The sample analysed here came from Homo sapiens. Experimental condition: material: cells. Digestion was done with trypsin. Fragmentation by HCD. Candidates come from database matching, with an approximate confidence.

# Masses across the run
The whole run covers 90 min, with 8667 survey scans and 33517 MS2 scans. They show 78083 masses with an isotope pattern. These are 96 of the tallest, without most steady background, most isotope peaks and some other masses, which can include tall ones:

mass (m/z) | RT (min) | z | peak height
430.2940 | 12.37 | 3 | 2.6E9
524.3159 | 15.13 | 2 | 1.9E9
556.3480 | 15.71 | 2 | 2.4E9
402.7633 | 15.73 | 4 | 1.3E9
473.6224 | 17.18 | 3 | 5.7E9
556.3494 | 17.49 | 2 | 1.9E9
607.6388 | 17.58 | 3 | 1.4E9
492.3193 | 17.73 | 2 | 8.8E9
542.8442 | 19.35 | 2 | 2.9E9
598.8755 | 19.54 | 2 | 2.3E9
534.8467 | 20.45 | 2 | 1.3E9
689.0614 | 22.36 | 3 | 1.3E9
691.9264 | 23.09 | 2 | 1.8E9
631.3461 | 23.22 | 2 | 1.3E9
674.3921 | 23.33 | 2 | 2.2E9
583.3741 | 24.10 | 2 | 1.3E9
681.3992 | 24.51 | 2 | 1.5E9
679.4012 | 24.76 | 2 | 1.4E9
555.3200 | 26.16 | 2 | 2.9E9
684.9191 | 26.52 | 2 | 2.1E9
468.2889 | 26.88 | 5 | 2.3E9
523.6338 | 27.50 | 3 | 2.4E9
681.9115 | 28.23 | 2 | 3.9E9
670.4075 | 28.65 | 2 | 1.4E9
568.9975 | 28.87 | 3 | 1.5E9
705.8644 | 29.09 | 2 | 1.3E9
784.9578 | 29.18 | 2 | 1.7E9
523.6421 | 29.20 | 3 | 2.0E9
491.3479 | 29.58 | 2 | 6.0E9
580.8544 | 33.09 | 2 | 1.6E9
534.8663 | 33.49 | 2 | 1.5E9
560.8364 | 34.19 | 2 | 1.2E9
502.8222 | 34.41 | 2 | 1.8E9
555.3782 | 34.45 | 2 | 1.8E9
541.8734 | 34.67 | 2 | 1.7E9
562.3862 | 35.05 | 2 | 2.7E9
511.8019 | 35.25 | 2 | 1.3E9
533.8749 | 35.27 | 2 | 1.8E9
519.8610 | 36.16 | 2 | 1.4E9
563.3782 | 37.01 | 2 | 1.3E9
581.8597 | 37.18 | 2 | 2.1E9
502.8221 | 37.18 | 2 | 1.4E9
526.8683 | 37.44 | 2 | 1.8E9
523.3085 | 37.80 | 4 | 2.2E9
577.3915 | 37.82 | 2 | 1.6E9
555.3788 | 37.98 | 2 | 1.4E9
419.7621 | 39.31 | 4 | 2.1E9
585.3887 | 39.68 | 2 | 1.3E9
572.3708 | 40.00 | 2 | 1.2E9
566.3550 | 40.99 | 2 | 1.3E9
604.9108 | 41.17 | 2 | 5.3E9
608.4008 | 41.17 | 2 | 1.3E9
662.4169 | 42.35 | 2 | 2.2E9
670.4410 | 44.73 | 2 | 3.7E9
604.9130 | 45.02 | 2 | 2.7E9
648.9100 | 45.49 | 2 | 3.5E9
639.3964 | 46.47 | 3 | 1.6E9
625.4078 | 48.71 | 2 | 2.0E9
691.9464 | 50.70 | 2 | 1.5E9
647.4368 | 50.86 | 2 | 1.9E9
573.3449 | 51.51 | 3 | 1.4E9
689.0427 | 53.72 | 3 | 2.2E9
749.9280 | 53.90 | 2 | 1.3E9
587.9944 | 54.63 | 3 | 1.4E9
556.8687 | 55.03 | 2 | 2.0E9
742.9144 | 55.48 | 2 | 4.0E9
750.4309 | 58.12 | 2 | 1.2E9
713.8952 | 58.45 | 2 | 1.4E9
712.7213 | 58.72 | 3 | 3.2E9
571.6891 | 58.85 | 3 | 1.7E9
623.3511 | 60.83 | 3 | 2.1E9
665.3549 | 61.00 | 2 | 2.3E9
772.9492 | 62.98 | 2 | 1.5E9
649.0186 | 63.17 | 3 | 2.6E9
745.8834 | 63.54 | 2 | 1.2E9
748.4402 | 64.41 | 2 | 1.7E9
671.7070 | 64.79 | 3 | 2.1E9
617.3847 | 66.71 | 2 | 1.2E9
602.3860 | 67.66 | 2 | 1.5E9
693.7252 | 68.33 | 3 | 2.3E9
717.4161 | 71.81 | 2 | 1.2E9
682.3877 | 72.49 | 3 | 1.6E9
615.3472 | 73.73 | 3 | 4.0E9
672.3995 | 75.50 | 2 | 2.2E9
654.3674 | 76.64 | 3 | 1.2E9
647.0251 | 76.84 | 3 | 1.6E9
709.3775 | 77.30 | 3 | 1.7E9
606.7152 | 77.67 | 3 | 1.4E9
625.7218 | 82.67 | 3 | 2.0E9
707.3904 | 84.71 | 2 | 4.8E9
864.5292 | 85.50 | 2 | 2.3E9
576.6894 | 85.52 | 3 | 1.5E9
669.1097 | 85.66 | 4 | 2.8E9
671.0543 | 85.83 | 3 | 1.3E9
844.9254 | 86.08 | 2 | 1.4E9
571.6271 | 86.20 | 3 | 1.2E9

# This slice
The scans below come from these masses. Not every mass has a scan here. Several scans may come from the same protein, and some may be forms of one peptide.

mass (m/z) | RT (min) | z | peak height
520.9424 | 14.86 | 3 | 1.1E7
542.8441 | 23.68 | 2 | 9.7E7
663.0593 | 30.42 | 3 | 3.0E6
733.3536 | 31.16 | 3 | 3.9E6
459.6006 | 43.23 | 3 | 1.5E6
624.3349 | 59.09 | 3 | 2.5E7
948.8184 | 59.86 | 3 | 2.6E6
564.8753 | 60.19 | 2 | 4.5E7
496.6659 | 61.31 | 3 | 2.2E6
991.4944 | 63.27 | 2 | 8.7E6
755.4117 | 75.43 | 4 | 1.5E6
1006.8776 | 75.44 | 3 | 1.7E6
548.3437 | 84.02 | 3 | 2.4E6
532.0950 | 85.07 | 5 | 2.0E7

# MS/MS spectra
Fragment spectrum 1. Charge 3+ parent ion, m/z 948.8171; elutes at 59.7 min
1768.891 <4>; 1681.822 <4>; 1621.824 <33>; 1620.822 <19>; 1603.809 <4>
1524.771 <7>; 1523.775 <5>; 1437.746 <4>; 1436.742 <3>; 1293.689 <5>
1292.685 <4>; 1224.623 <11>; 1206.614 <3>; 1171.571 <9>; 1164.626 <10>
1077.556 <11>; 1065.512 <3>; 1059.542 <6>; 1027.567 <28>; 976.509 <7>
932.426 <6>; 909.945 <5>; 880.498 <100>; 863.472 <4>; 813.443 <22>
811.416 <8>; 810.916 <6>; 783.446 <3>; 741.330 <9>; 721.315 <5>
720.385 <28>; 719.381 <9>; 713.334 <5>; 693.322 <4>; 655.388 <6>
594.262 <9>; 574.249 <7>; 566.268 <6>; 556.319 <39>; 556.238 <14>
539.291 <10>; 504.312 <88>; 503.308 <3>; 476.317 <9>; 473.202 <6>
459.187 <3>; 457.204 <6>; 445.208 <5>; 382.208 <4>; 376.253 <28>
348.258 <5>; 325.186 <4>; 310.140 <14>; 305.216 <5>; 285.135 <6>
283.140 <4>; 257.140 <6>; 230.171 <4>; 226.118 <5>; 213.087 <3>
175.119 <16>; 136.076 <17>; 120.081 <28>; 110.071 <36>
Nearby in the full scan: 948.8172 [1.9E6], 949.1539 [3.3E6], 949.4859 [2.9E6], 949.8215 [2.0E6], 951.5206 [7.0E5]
Peptide: [TMTpro]-AQPPDYTFPSGSGAHFPQVPGGAVR
How sure: very strong
Source protein: Phosphatidylinositol 4-kinase type 2-alpha (PI4K2A, Q9BTU6)
Annotation: 110.071 H immonium | 120.081 F immonium | 136.076 Y immonium | 175.119 y1 | 213.087 int. PD | 226.118 int. QP | 257.140 int. HF-28 | 283.140 int. PGGA | 285.135 int. HF | 305.216 intact tag | 310.140 int. PPD | 325.186 int. PQV | 348.258 a1 | 376.253 b1 | 382.208 int. QVPG | 457.204 int. PSGSGA | 473.202 int. PPDY | 476.317 a2 | 504.312 b2 | 539.291 y6-17 | 556.319 y6 | 574.249 int. PPDYT | 655.388 y7 | 721.315 int. PPDYTF | 783.446 y8 | 810.916 y17^2+ | 811.416 y17^2+ isotope | 813.443 b5 | 863.472 y9-17 | 880.498 y9 | 976.509 b6 | 1027.567 y10 | 1059.542 b7-18 | 1065.512 y21-17^2+ | 1077.556 b7 | 1164.626 y11 | 1206.614 b8-18 | 1224.623 b8 | 1292.685 y13 | 1293.689 y13 isotope | 1436.742 y15 | 1437.746 y15 isotope | 1523.775 y16 | 1524.771 y16 isotope | 1603.809 y17-17 | 1620.822 y17 | 1621.824 y17 isotope

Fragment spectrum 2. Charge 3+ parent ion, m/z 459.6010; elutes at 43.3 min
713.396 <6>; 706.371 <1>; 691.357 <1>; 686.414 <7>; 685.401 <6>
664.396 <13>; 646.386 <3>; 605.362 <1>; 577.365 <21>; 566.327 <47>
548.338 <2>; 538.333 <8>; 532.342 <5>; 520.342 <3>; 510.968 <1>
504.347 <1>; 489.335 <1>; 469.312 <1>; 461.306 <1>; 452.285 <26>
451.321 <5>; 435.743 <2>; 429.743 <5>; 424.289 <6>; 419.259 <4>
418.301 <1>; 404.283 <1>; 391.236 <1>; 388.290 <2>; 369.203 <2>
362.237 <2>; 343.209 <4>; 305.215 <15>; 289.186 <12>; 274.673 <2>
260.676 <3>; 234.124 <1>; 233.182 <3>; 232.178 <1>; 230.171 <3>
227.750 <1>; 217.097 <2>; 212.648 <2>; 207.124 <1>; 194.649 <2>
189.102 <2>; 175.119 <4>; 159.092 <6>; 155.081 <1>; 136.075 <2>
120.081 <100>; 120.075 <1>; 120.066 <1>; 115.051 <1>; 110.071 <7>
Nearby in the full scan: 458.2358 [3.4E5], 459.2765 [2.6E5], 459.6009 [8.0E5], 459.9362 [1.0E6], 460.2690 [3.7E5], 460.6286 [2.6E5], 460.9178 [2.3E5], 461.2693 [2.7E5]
Peptide: [TMTpro]-FNFSGS[Dehydrated]K[TMTpro]
How sure: strong
Source protein: Neuroblast differentiation-associated protein AHNAK (AHNAK, Q09666)
Annotation: 120.081 F immonium | 260.676 y2^2+ | 289.186 y3^2+ | 305.215 intact tag | 424.289 a1 | 451.321 y1 | 452.285 b1 | 520.342 y2 | 538.333 a2 | 566.327 b2 | 577.365 y3 | 646.386 y4-18 | 664.396 y4 | 685.401 a3 | 713.396 b3

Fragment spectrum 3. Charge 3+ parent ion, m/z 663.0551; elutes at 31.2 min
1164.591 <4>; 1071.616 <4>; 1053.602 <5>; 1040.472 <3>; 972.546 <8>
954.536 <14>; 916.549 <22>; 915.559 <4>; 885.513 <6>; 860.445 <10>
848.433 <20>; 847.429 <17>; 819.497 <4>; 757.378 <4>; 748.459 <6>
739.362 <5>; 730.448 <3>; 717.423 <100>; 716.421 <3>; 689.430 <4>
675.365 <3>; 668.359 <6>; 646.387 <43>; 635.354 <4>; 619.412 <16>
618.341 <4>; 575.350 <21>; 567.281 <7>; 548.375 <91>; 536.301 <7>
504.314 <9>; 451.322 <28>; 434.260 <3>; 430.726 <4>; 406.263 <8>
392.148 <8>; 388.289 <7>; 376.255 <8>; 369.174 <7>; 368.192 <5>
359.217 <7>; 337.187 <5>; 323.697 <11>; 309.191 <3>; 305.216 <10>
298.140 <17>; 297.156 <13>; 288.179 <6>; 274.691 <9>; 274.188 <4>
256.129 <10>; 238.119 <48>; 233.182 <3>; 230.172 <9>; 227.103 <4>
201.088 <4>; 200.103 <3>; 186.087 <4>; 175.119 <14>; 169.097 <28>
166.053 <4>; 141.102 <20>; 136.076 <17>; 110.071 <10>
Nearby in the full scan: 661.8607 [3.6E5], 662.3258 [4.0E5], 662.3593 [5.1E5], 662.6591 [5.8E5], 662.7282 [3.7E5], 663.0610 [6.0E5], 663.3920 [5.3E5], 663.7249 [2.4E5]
Peptide: [TMTpro]-AQAAAPASVPAQ[Deamidated]APK[TMTpro]
How sure: very strong
Source protein: Large ribosomal subunit protein eL29 (RPL29, P47914)
Annotation: 141.102 int. AP-28 | 169.097 int. AP | 200.103 int. QA | 201.088 int. AQ[Deamidated] | 238.119 int. PAS-18 | 256.129 int. PAS | 274.691 y2^2+ | 298.140 int. PAQ[Deamidated] | 305.216 intact tag | 376.255 b1 | 451.322 y1 | 504.314 b2 | 548.375 y2 | 575.350 b3 | 619.412 y3 | 646.387 b4 | 689.430 a5 | 717.423 b5 | 730.448 y4-18 | 748.459 y4 | 819.497 y5 | 885.513 b7 | 916.549 y6 | 954.536 b8-18 | 972.546 b8 | 1053.602 b9-18 | 1071.616 b9

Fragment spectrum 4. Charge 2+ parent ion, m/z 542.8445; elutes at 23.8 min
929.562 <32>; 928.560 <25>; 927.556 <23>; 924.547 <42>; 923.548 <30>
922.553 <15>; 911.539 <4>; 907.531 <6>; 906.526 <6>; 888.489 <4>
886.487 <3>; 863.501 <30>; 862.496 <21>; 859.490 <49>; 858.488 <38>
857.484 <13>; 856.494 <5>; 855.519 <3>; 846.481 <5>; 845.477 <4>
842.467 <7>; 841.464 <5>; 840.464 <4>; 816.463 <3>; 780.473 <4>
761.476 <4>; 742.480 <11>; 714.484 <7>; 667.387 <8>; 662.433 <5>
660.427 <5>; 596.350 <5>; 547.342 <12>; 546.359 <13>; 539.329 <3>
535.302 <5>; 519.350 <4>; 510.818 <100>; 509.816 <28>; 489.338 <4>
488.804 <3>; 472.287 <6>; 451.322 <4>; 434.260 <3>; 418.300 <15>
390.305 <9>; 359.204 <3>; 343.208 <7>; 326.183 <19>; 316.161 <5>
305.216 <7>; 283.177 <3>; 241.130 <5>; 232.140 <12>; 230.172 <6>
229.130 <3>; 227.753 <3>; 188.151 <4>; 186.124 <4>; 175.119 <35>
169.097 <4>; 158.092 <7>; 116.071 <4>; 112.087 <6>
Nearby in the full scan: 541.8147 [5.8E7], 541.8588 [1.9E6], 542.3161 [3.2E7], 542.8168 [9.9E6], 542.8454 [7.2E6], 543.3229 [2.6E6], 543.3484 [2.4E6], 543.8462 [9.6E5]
Peptide: [TMTpro]-LAGPVPAR
How sure: strong
Source protein: Dynein axonemal assembly factor 5 (DNAAF5, Q86Y56)
Annotation: 112.087 R-17 immonium | 158.092 y1-17 | 175.119 y1 | 229.130 y2-17 | 305.216 intact tag | 326.183 y3-17 | 343.208 y3 | 390.305 a1 | 418.300 b1 | 489.338 b2 | 539.329 y5 | 546.359 b3 | 596.350 y6 | 667.387 y7 | 714.484 a5 | 742.480 b5

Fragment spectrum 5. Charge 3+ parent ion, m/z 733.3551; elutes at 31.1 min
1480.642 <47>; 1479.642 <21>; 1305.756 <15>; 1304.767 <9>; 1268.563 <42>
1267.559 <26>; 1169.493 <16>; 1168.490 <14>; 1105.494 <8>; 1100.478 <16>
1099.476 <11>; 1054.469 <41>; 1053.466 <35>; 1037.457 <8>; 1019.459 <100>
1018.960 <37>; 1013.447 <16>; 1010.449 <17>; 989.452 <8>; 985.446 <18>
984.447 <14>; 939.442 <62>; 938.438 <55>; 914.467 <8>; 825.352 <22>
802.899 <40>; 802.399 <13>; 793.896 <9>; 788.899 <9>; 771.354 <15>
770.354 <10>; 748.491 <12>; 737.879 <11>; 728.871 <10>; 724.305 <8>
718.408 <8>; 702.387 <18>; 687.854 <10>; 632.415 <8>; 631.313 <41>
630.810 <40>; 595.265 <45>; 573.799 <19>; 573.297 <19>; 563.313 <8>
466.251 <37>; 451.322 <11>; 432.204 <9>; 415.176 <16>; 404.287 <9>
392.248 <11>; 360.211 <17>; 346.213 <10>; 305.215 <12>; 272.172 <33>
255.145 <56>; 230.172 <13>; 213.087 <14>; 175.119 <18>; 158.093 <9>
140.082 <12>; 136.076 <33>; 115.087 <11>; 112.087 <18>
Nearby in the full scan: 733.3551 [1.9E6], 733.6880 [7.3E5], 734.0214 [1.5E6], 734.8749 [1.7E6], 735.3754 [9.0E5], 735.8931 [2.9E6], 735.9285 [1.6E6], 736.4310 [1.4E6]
Peptide: [TMTpro]-SGNRPDVDDITEYC[Carbamidomethyl]PR
How sure: very strong
Source protein: Receptor-interacting serine/threonine-protein kinase 1 (RIPK1, Q13546)
Annotation: 112.087 R-17 immonium | 136.076 Y immonium | 158.093 y1-17 | 175.119 y1 | 213.087 int. PD | 255.145 y2-17 | 272.172 y2 | 305.215 intact tag | 360.211 b4^2+ | 392.248 b1 | 415.176 y3-17 | 432.204 y3 | 466.251 b6^2+ | 563.313 b3 | 573.297 b8^2+ | 573.799 b8^2+ isotope | 595.265 y4 | 630.810 b9^2+ | 631.313 b9^2+ isotope | 702.387 b4-17 | 724.305 y5 | 728.871 b11-18^2+ | 737.879 b11^2+ | 793.896 b12-17^2+ | 802.399 b12^2+ | 825.352 y6 | 914.467 b6-17 | 938.438 y7 | 939.442 y7 isotope | 1053.466 y8 | 1054.469 y8 isotope | 1168.490 y9 | 1169.493 y9 isotope | 1267.559 y10 | 1479.642 y12

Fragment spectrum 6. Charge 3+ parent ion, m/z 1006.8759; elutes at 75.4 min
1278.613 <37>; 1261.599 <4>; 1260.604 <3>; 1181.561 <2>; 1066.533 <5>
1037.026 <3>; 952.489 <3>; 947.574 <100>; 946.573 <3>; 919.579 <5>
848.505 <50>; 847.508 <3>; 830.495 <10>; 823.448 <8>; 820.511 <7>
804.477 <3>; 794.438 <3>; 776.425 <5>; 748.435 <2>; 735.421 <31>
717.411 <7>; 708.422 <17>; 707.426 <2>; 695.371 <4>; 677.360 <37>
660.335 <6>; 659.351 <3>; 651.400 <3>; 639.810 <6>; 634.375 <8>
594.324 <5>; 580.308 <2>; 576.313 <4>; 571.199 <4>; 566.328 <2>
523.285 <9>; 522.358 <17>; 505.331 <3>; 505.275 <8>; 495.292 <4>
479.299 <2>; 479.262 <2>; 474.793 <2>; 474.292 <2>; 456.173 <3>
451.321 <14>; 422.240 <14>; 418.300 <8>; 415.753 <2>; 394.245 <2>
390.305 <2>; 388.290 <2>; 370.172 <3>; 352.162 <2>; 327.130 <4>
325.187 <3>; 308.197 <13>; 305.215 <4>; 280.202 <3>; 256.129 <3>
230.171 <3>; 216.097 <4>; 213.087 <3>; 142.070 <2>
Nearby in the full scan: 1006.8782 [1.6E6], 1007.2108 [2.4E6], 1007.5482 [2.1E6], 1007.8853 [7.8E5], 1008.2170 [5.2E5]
Peptide: [TMTpro]-LSETIVPPINTATVPDNEDGEAK[TMTpro]
How sure: very strong
Source protein: SUN domain-containing ossification factor (SUCO, Q9UBS9)
Annotation: 213.087 int. PD | 216.097 int. NT | 305.215 intact tag | 308.197 int. PPI | 325.187 int. PIN | 327.130 int. PDN | 390.305 a1 | 418.300 b1 | 422.240 int. PPIN | 451.321 y1 | 456.173 int. PDNE | 505.331 b2 | 522.358 y2 | 523.285 int. PPINT | 571.199 int. PDNED | 594.324 int. PPINTA | 634.375 b3 | 639.810 y9^2+ | 651.400 y3 | 707.426 a4 | 708.422 y4 | 717.411 b4-18 | 735.421 b4 | 820.511 a5 | 823.448 y5 | 830.495 b5-18 | 848.505 b5 | 919.579 a6 | 947.574 b6 | 952.489 y6 | 1066.533 y7 | 1181.561 y8 | 1260.604 y9-18 | 1261.599 y9-17 | 1278.613 y9

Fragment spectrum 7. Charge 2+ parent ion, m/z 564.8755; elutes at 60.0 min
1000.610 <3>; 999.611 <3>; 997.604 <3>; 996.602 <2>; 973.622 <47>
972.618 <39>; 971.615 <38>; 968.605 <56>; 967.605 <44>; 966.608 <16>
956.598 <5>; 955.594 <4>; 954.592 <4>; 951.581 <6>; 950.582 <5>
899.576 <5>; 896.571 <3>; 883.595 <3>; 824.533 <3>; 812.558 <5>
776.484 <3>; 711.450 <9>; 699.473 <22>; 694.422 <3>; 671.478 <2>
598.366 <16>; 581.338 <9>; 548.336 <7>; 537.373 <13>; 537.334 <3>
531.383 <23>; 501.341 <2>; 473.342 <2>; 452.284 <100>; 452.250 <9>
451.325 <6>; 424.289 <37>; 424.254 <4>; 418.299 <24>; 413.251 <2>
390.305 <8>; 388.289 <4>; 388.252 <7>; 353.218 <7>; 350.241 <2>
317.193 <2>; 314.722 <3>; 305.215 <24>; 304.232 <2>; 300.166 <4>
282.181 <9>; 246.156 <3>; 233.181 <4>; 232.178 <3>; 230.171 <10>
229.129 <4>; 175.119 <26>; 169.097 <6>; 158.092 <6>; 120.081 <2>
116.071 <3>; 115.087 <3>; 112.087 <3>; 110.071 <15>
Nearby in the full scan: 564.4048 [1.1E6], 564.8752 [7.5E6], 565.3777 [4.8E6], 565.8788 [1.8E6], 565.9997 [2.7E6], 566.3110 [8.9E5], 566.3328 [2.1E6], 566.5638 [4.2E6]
Peptide: [TMTpro]-LLPALAAR
How sure: very strong
Source protein: Dynein axonemal assembly factor 5 (DNAAF5, Q86Y56) (or a close relative)
Annotation: 112.087 R-17 immonium | 158.092 y1-17 | 175.119 y1 | 229.129 y2-17 | 246.156 y2 | 282.181 int. LPA | 300.166 y3-17 | 305.215 intact tag | 317.193 y3 | 353.218 int. PALA | 390.305 a1 | 413.251 y4-17 | 418.299 b1 | 424.254 int. PALAA | 531.383 b2 | 581.338 y6-17 | 598.366 y6 | 671.478 a4 | 694.422 y7-17 | 699.473 b4 | 711.450 y7 | 812.558 b5 | 883.595 b6

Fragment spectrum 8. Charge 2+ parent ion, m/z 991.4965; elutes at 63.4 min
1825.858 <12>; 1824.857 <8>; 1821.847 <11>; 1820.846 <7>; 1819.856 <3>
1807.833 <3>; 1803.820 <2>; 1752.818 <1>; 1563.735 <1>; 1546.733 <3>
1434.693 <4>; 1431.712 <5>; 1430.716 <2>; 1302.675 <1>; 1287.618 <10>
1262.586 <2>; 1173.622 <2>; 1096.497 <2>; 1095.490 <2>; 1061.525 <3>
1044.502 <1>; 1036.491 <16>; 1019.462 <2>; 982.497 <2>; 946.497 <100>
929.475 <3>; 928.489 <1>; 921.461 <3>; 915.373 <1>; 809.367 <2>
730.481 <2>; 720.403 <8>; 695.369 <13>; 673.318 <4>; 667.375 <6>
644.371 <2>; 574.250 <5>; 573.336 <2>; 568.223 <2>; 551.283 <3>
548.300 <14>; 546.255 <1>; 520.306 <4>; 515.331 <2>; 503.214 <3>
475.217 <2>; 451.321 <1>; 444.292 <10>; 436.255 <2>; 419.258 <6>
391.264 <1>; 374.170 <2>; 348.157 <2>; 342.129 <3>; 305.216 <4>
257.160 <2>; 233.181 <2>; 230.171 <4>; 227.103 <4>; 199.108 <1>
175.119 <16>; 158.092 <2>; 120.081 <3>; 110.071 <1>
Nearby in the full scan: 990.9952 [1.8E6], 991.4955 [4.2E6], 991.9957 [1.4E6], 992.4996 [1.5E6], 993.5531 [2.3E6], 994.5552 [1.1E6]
Peptide: [TMTpro]-NEFPEDPEFEAVVR
How sure: very strong
Source protein: Phosphatidylinositol 4-kinase type 2-alpha (PI4K2A, Q9BTU6)
Annotation: 120.081 F immonium | 158.092 y1-17 | 175.119 y1 | 199.108 int. PE-28 | 227.103 int. PE | 257.160 y2-17 | 305.216 intact tag | 342.129 int. PED | 348.157 int. FEA | 374.170 int. EFP | 391.264 a1 | 419.258 b1 | 444.292 y4 | 503.214 int. EFPE | 520.306 a2 | 548.300 b2 | 568.223 int. PEDPE | 573.336 y5 | 574.250 int. PEFEA | 667.375 a3 | 673.318 int. PEFEAV | 695.369 b3 | 720.403 y6 | 921.461 b5 | 928.489 y8-18 | 929.475 y8-17 | 946.497 y8 | 982.497 prec-18^2+ | 1019.462 b6-17 | 1036.491 b6 | 1044.502 y9-17 | 1061.525 y9 | 1262.586 b8 | 1287.618 y11 | 1434.693 y12 | 1563.735 y13
Probably co-isolated: [TMTpro]-MDEESAQIEEVLQR/2 at m/z 991.00, with 515.331 y4 | 551.283 b2 | 644.371 y5 | 809.367 b4 | 1095.490 b7 | 1430.716 y12

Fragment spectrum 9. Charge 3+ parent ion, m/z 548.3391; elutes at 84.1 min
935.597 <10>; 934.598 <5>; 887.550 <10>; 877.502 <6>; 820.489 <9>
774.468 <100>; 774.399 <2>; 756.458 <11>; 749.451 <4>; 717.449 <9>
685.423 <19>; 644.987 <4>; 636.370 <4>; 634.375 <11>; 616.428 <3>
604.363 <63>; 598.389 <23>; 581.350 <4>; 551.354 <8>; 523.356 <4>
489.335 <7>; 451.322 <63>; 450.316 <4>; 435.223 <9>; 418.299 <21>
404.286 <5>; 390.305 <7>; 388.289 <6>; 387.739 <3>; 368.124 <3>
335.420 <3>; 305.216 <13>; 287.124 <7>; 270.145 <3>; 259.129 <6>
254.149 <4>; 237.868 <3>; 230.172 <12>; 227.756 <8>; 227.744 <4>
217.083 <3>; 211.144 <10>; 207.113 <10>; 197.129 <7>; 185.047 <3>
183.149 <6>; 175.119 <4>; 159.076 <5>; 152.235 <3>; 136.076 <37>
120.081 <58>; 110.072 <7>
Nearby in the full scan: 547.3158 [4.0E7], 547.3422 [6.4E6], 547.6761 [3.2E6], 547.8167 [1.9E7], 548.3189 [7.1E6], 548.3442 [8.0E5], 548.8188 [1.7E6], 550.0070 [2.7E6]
Peptide: [TMTpro]-IADLGLASFK[TMTpro]
How sure: very strong
Source protein: Receptor-interacting serine/threonine-protein kinase 1 (RIPK1, Q13546)
Annotation: 120.081 F immonium | 159.076 int. AS | 305.216 intact tag | 390.305 a1 | 418.299 b1 | 451.322 y1 | 489.335 b2 | 598.389 y2 | 604.363 b3 | 685.423 y3 | 717.449 b4 | 756.458 y4 | 774.468 b5 | 887.550 b6

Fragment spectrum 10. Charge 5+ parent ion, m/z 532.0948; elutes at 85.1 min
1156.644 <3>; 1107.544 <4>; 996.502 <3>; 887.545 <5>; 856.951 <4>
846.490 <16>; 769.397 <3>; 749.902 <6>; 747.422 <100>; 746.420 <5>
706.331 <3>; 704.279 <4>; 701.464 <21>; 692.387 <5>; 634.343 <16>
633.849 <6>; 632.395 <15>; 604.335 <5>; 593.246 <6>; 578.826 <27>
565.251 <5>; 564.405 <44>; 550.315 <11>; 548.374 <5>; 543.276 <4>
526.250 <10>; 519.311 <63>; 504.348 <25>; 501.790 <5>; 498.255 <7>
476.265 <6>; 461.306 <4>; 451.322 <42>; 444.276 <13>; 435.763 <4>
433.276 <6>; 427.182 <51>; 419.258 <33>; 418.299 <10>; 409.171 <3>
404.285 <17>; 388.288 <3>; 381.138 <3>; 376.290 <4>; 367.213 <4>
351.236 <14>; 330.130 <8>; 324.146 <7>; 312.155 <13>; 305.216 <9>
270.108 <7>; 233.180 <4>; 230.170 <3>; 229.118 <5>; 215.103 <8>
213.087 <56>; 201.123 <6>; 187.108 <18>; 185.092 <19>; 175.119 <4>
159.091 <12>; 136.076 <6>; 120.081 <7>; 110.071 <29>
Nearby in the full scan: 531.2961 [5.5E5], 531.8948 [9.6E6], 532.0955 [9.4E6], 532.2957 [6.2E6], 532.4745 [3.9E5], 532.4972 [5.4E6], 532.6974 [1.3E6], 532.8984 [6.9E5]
Peptide: [TMTpro]-VDIDVPDVDVQGPDWHLK[TMTpro] as its M+1 isotope
How sure: very strong
Source protein: Neuroblast differentiation-associated protein AHNAK (AHNAK, Q09666)
Annotation: 110.071 H immonium | 159.091 W immonium | 185.092 int. PD-28 | 187.108 int. DV-28 | 201.123 int. DI-28 | 213.087 int. PD | 215.103 int. DV | 229.118 int. DI | 270.108 int. GPD | 305.216 intact tag | 312.155 int. DVP | 324.146 int. WH | 330.130 int. DVD | 351.236 y3^2+ | 367.213 y6^3+ | 376.290 a1 | 404.285 b1 | 427.182 int. DVPD | 435.763 y4-17^2+ | 444.276 y4^2+ | 451.322 y1 | 501.790 y5^2+ | 519.311 b2 | 526.250 int. PDVDV | 550.315 y6^2+ | 564.405 y2 | 578.826 y7^2+ | 632.395 b3 | 633.849 y8-18^2+ | 634.343 y8-17^2+ | 692.387 y9^2+ | 701.464 y3 | 747.422 b4 | 749.902 y10^2+ | 846.490 b5 | 856.951 y12^2+ | 887.545 y4 | 1156.644 y7

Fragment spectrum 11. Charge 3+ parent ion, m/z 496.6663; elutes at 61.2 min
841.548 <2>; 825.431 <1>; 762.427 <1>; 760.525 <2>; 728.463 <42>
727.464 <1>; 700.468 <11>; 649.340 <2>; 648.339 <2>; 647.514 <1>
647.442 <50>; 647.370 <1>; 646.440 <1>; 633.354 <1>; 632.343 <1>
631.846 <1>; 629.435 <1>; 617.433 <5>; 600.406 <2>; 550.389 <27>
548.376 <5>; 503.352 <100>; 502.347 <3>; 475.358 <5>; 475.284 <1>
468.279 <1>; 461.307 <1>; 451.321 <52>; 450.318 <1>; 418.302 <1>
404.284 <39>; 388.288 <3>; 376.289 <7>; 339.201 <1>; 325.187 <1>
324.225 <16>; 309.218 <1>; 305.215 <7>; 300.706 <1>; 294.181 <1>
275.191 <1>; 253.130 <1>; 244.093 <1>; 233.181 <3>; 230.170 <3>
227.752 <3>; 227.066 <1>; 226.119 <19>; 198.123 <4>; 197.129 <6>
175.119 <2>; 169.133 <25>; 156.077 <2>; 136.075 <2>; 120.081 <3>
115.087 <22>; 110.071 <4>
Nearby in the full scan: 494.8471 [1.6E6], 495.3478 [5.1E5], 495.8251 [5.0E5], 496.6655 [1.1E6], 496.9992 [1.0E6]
Peptide: [TMTpro]-VVPQIPVK[TMTpro]
How sure: very strong
Source protein: N-acetylglucosamine-6-phosphate deacetylase (AMDHD2, Q9Y303)
Annotation: 169.133 int. VP-28 | 197.129 int. VP | 198.123 int. PQ-28 | 226.119 int. PQ | 305.215 intact tag | 324.225 y3^2+ | 325.187 int. VPQ | 339.201 int. PQI | 376.289 a1 | 404.284 b1 | 451.321 y1 | 475.358 a2 | 503.352 b2 | 550.389 y2 | 600.406 b3 | 629.435 y3-18 | 647.442 y3 | 700.468 a4 | 728.463 b4 | 760.525 y4 | 841.548 b5

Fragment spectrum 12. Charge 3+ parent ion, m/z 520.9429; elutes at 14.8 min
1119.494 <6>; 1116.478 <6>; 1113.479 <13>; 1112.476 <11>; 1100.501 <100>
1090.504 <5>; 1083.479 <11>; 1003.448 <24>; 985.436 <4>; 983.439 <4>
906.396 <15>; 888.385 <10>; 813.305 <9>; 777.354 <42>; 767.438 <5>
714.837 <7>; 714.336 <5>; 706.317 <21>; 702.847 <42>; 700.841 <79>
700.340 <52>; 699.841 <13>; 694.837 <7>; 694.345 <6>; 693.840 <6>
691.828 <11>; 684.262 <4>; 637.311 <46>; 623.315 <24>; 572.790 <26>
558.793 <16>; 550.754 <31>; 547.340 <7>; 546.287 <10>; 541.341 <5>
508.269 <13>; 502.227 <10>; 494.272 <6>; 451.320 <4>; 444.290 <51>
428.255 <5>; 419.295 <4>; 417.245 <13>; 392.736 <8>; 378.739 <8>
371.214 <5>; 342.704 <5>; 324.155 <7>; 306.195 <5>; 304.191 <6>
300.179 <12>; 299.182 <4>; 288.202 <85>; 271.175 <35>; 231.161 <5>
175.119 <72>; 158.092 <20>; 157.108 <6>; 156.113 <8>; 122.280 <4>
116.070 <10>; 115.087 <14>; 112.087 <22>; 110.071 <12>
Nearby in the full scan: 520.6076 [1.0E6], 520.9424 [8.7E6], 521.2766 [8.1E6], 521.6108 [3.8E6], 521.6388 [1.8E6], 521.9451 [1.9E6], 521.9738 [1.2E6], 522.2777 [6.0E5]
Peptide: [TMTpro]-RPPEAC[Carbamidomethyl]EELR
How sure: very strong
Source protein: Dynein axonemal assembly factor 5 (DNAAF5, Q86Y56)
Annotation: 112.087 R-17 immonium | 157.108 y1-18 | 158.092 y1-17 | 175.119 y1 | 231.161 b1^2+ | 271.175 y2-17 | 288.202 y2 | 324.155 int. PPE | 392.736 b4^2+ | 417.245 y3 | 428.255 b5^2+ | 502.227 y8^2+ | 508.269 b6^2+ | 541.341 b2-17 | 546.287 y4 | 550.754 y9^2+ | 572.790 b7^2+ | 637.311 b8^2+ | 684.262 int. PPEAC[Carbamidomethyl]E | 706.317 y5 | 767.438 b4-17 | 777.354 y6 | 888.385 y7-18 | 906.396 y7 | 985.436 y8-18 | 1003.448 y8 | 1083.479 y9-17 | 1100.501 y9

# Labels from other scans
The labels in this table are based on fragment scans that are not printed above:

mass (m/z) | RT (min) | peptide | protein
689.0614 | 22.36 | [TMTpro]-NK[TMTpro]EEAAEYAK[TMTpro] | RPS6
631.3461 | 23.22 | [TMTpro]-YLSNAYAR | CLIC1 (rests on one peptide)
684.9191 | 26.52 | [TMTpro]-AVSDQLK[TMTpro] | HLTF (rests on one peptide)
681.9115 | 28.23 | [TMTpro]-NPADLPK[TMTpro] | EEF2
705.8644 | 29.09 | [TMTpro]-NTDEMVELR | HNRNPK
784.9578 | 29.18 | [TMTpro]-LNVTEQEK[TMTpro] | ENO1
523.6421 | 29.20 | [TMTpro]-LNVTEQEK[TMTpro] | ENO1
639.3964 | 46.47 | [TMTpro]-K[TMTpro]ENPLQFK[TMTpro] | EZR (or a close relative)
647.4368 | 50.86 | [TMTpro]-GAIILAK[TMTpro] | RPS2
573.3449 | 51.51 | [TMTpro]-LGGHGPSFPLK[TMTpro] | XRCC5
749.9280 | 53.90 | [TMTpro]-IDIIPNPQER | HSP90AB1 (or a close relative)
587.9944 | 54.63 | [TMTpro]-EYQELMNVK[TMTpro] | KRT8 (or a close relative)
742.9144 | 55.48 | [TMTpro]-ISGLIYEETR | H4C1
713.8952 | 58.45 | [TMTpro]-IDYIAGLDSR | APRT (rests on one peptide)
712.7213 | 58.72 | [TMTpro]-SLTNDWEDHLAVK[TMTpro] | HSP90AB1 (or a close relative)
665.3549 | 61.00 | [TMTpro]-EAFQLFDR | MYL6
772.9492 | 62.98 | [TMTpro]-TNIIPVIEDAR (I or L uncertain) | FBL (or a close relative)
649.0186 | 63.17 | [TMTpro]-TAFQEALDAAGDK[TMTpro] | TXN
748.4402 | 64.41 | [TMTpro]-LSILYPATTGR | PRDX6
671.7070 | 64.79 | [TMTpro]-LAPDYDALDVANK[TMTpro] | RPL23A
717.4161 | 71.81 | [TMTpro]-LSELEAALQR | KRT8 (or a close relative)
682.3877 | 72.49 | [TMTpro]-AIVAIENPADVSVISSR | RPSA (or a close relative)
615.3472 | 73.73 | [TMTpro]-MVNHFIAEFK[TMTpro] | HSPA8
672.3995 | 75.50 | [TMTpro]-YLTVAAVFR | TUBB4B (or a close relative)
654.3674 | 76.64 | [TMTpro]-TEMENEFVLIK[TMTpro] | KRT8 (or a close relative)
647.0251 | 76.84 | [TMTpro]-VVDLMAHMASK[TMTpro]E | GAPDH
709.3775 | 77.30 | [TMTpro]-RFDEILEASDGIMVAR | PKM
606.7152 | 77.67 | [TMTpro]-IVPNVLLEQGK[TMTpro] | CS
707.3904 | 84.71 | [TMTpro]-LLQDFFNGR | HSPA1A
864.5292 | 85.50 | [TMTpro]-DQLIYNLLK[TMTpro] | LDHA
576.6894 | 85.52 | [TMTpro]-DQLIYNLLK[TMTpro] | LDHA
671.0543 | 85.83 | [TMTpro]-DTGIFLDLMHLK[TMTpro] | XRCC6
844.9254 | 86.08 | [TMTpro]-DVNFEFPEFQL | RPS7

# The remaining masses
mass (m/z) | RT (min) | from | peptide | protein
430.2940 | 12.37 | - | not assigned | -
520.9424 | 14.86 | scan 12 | [TMTpro]-RPPEAC[Carbamidomethyl]EELR | DNAAF5
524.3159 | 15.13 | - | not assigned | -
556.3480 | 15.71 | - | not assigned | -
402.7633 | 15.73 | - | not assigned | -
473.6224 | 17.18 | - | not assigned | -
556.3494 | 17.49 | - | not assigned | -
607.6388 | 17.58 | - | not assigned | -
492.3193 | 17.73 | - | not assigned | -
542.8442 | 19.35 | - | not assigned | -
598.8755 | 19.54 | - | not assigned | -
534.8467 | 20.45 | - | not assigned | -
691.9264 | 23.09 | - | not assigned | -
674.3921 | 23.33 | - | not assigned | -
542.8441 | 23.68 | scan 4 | [TMTpro]-LAGPVPAR | DNAAF5
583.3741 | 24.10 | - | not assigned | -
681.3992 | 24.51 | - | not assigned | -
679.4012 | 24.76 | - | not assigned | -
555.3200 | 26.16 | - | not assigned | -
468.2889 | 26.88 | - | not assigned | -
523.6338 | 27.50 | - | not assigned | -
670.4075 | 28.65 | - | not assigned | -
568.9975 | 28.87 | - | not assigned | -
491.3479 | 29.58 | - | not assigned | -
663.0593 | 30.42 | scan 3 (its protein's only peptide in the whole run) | [TMTpro]-AQAAAPASVPAQ[Deamidated]APK[TMTpro] | RPL29 (rests on one peptide)
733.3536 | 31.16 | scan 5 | [TMTpro]-SGNRPDVDDITEYC[Carbamidomethyl]PR | RIPK1
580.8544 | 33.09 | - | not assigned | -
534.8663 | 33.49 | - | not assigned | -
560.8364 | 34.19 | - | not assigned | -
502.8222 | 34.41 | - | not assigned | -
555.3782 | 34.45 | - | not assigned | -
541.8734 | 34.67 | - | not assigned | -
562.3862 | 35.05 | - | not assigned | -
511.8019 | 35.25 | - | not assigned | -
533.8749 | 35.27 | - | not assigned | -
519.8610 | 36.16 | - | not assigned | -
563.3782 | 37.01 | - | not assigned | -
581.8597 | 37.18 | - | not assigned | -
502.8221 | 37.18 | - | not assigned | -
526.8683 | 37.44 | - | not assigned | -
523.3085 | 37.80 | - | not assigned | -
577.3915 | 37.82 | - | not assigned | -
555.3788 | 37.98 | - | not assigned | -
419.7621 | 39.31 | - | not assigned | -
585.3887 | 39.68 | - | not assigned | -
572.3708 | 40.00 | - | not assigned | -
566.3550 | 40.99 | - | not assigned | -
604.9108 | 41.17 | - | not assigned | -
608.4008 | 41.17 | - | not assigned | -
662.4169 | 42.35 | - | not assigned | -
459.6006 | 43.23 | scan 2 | [TMTpro]-FNFSGS[Dehydrated]K[TMTpro] | AHNAK
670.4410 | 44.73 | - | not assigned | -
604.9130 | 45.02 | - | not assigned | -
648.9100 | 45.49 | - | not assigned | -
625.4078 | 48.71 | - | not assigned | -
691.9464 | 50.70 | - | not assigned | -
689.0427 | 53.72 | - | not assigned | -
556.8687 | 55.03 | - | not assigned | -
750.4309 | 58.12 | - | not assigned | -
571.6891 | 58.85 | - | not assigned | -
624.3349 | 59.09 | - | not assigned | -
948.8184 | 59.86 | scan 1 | [TMTpro]-AQPPDYTFPSGSGAHFPQVPGGAVR | PI4K2A
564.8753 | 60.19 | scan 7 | [TMTpro]-LLPALAAR | DNAAF5 (or a close relative)
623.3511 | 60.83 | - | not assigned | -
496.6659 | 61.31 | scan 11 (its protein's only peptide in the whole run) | [TMTpro]-VVPQIPVK[TMTpro] | AMDHD2 (rests on one peptide)
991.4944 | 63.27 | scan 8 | [TMTpro]-NEFPEDPEFEAVVR | PI4K2A
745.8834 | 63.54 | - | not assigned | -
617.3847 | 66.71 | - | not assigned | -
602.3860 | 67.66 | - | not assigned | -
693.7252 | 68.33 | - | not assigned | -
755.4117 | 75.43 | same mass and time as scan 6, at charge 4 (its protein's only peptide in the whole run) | [TMTpro]-LSETIVPPINTATVPDNEDGEAK[TMTpro] | SUCO (rests on one peptide)
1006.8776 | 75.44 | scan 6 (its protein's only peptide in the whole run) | [TMTpro]-LSETIVPPINTATVPDNEDGEAK[TMTpro] | SUCO (rests on one peptide)
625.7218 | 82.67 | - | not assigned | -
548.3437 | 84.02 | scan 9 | [TMTpro]-IADLGLASFK[TMTpro] | RIPK1
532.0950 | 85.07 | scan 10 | [TMTpro]-VDIDVPDVDVQGPDWHLK[TMTpro] as its M+1 isotope | AHNAK
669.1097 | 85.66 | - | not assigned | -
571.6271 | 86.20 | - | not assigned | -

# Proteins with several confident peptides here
- Scans 1 and 8: 2 peptides of Phosphatidylinositol 4-kinase type 2-alpha (PI4K2A, Q9BTU6). These scans cover residues 13-37 and 102-115 of its 479 residues.
- Scans 2 and 10: 2 peptides of Neuroblast differentiation-associated protein AHNAK (AHNAK, Q09666). These scans cover residues 3357-3363 and 4170-4187 of its 5890 residues.
- Scans 4, 7 and 12: 3 peptides of Dynein axonemal assembly factor 5 (DNAAF5, Q86Y56). These scans cover residues 117-142 of its 855 residues. 1 of the peptides could also come from a close relative.
- Scans 5 and 9: 2 peptides of Receptor-interacting serine/threonine-protein kinase 1 (RIPK1, Q13546). These scans cover residues 154-163 and 243-258 of its 671 residues.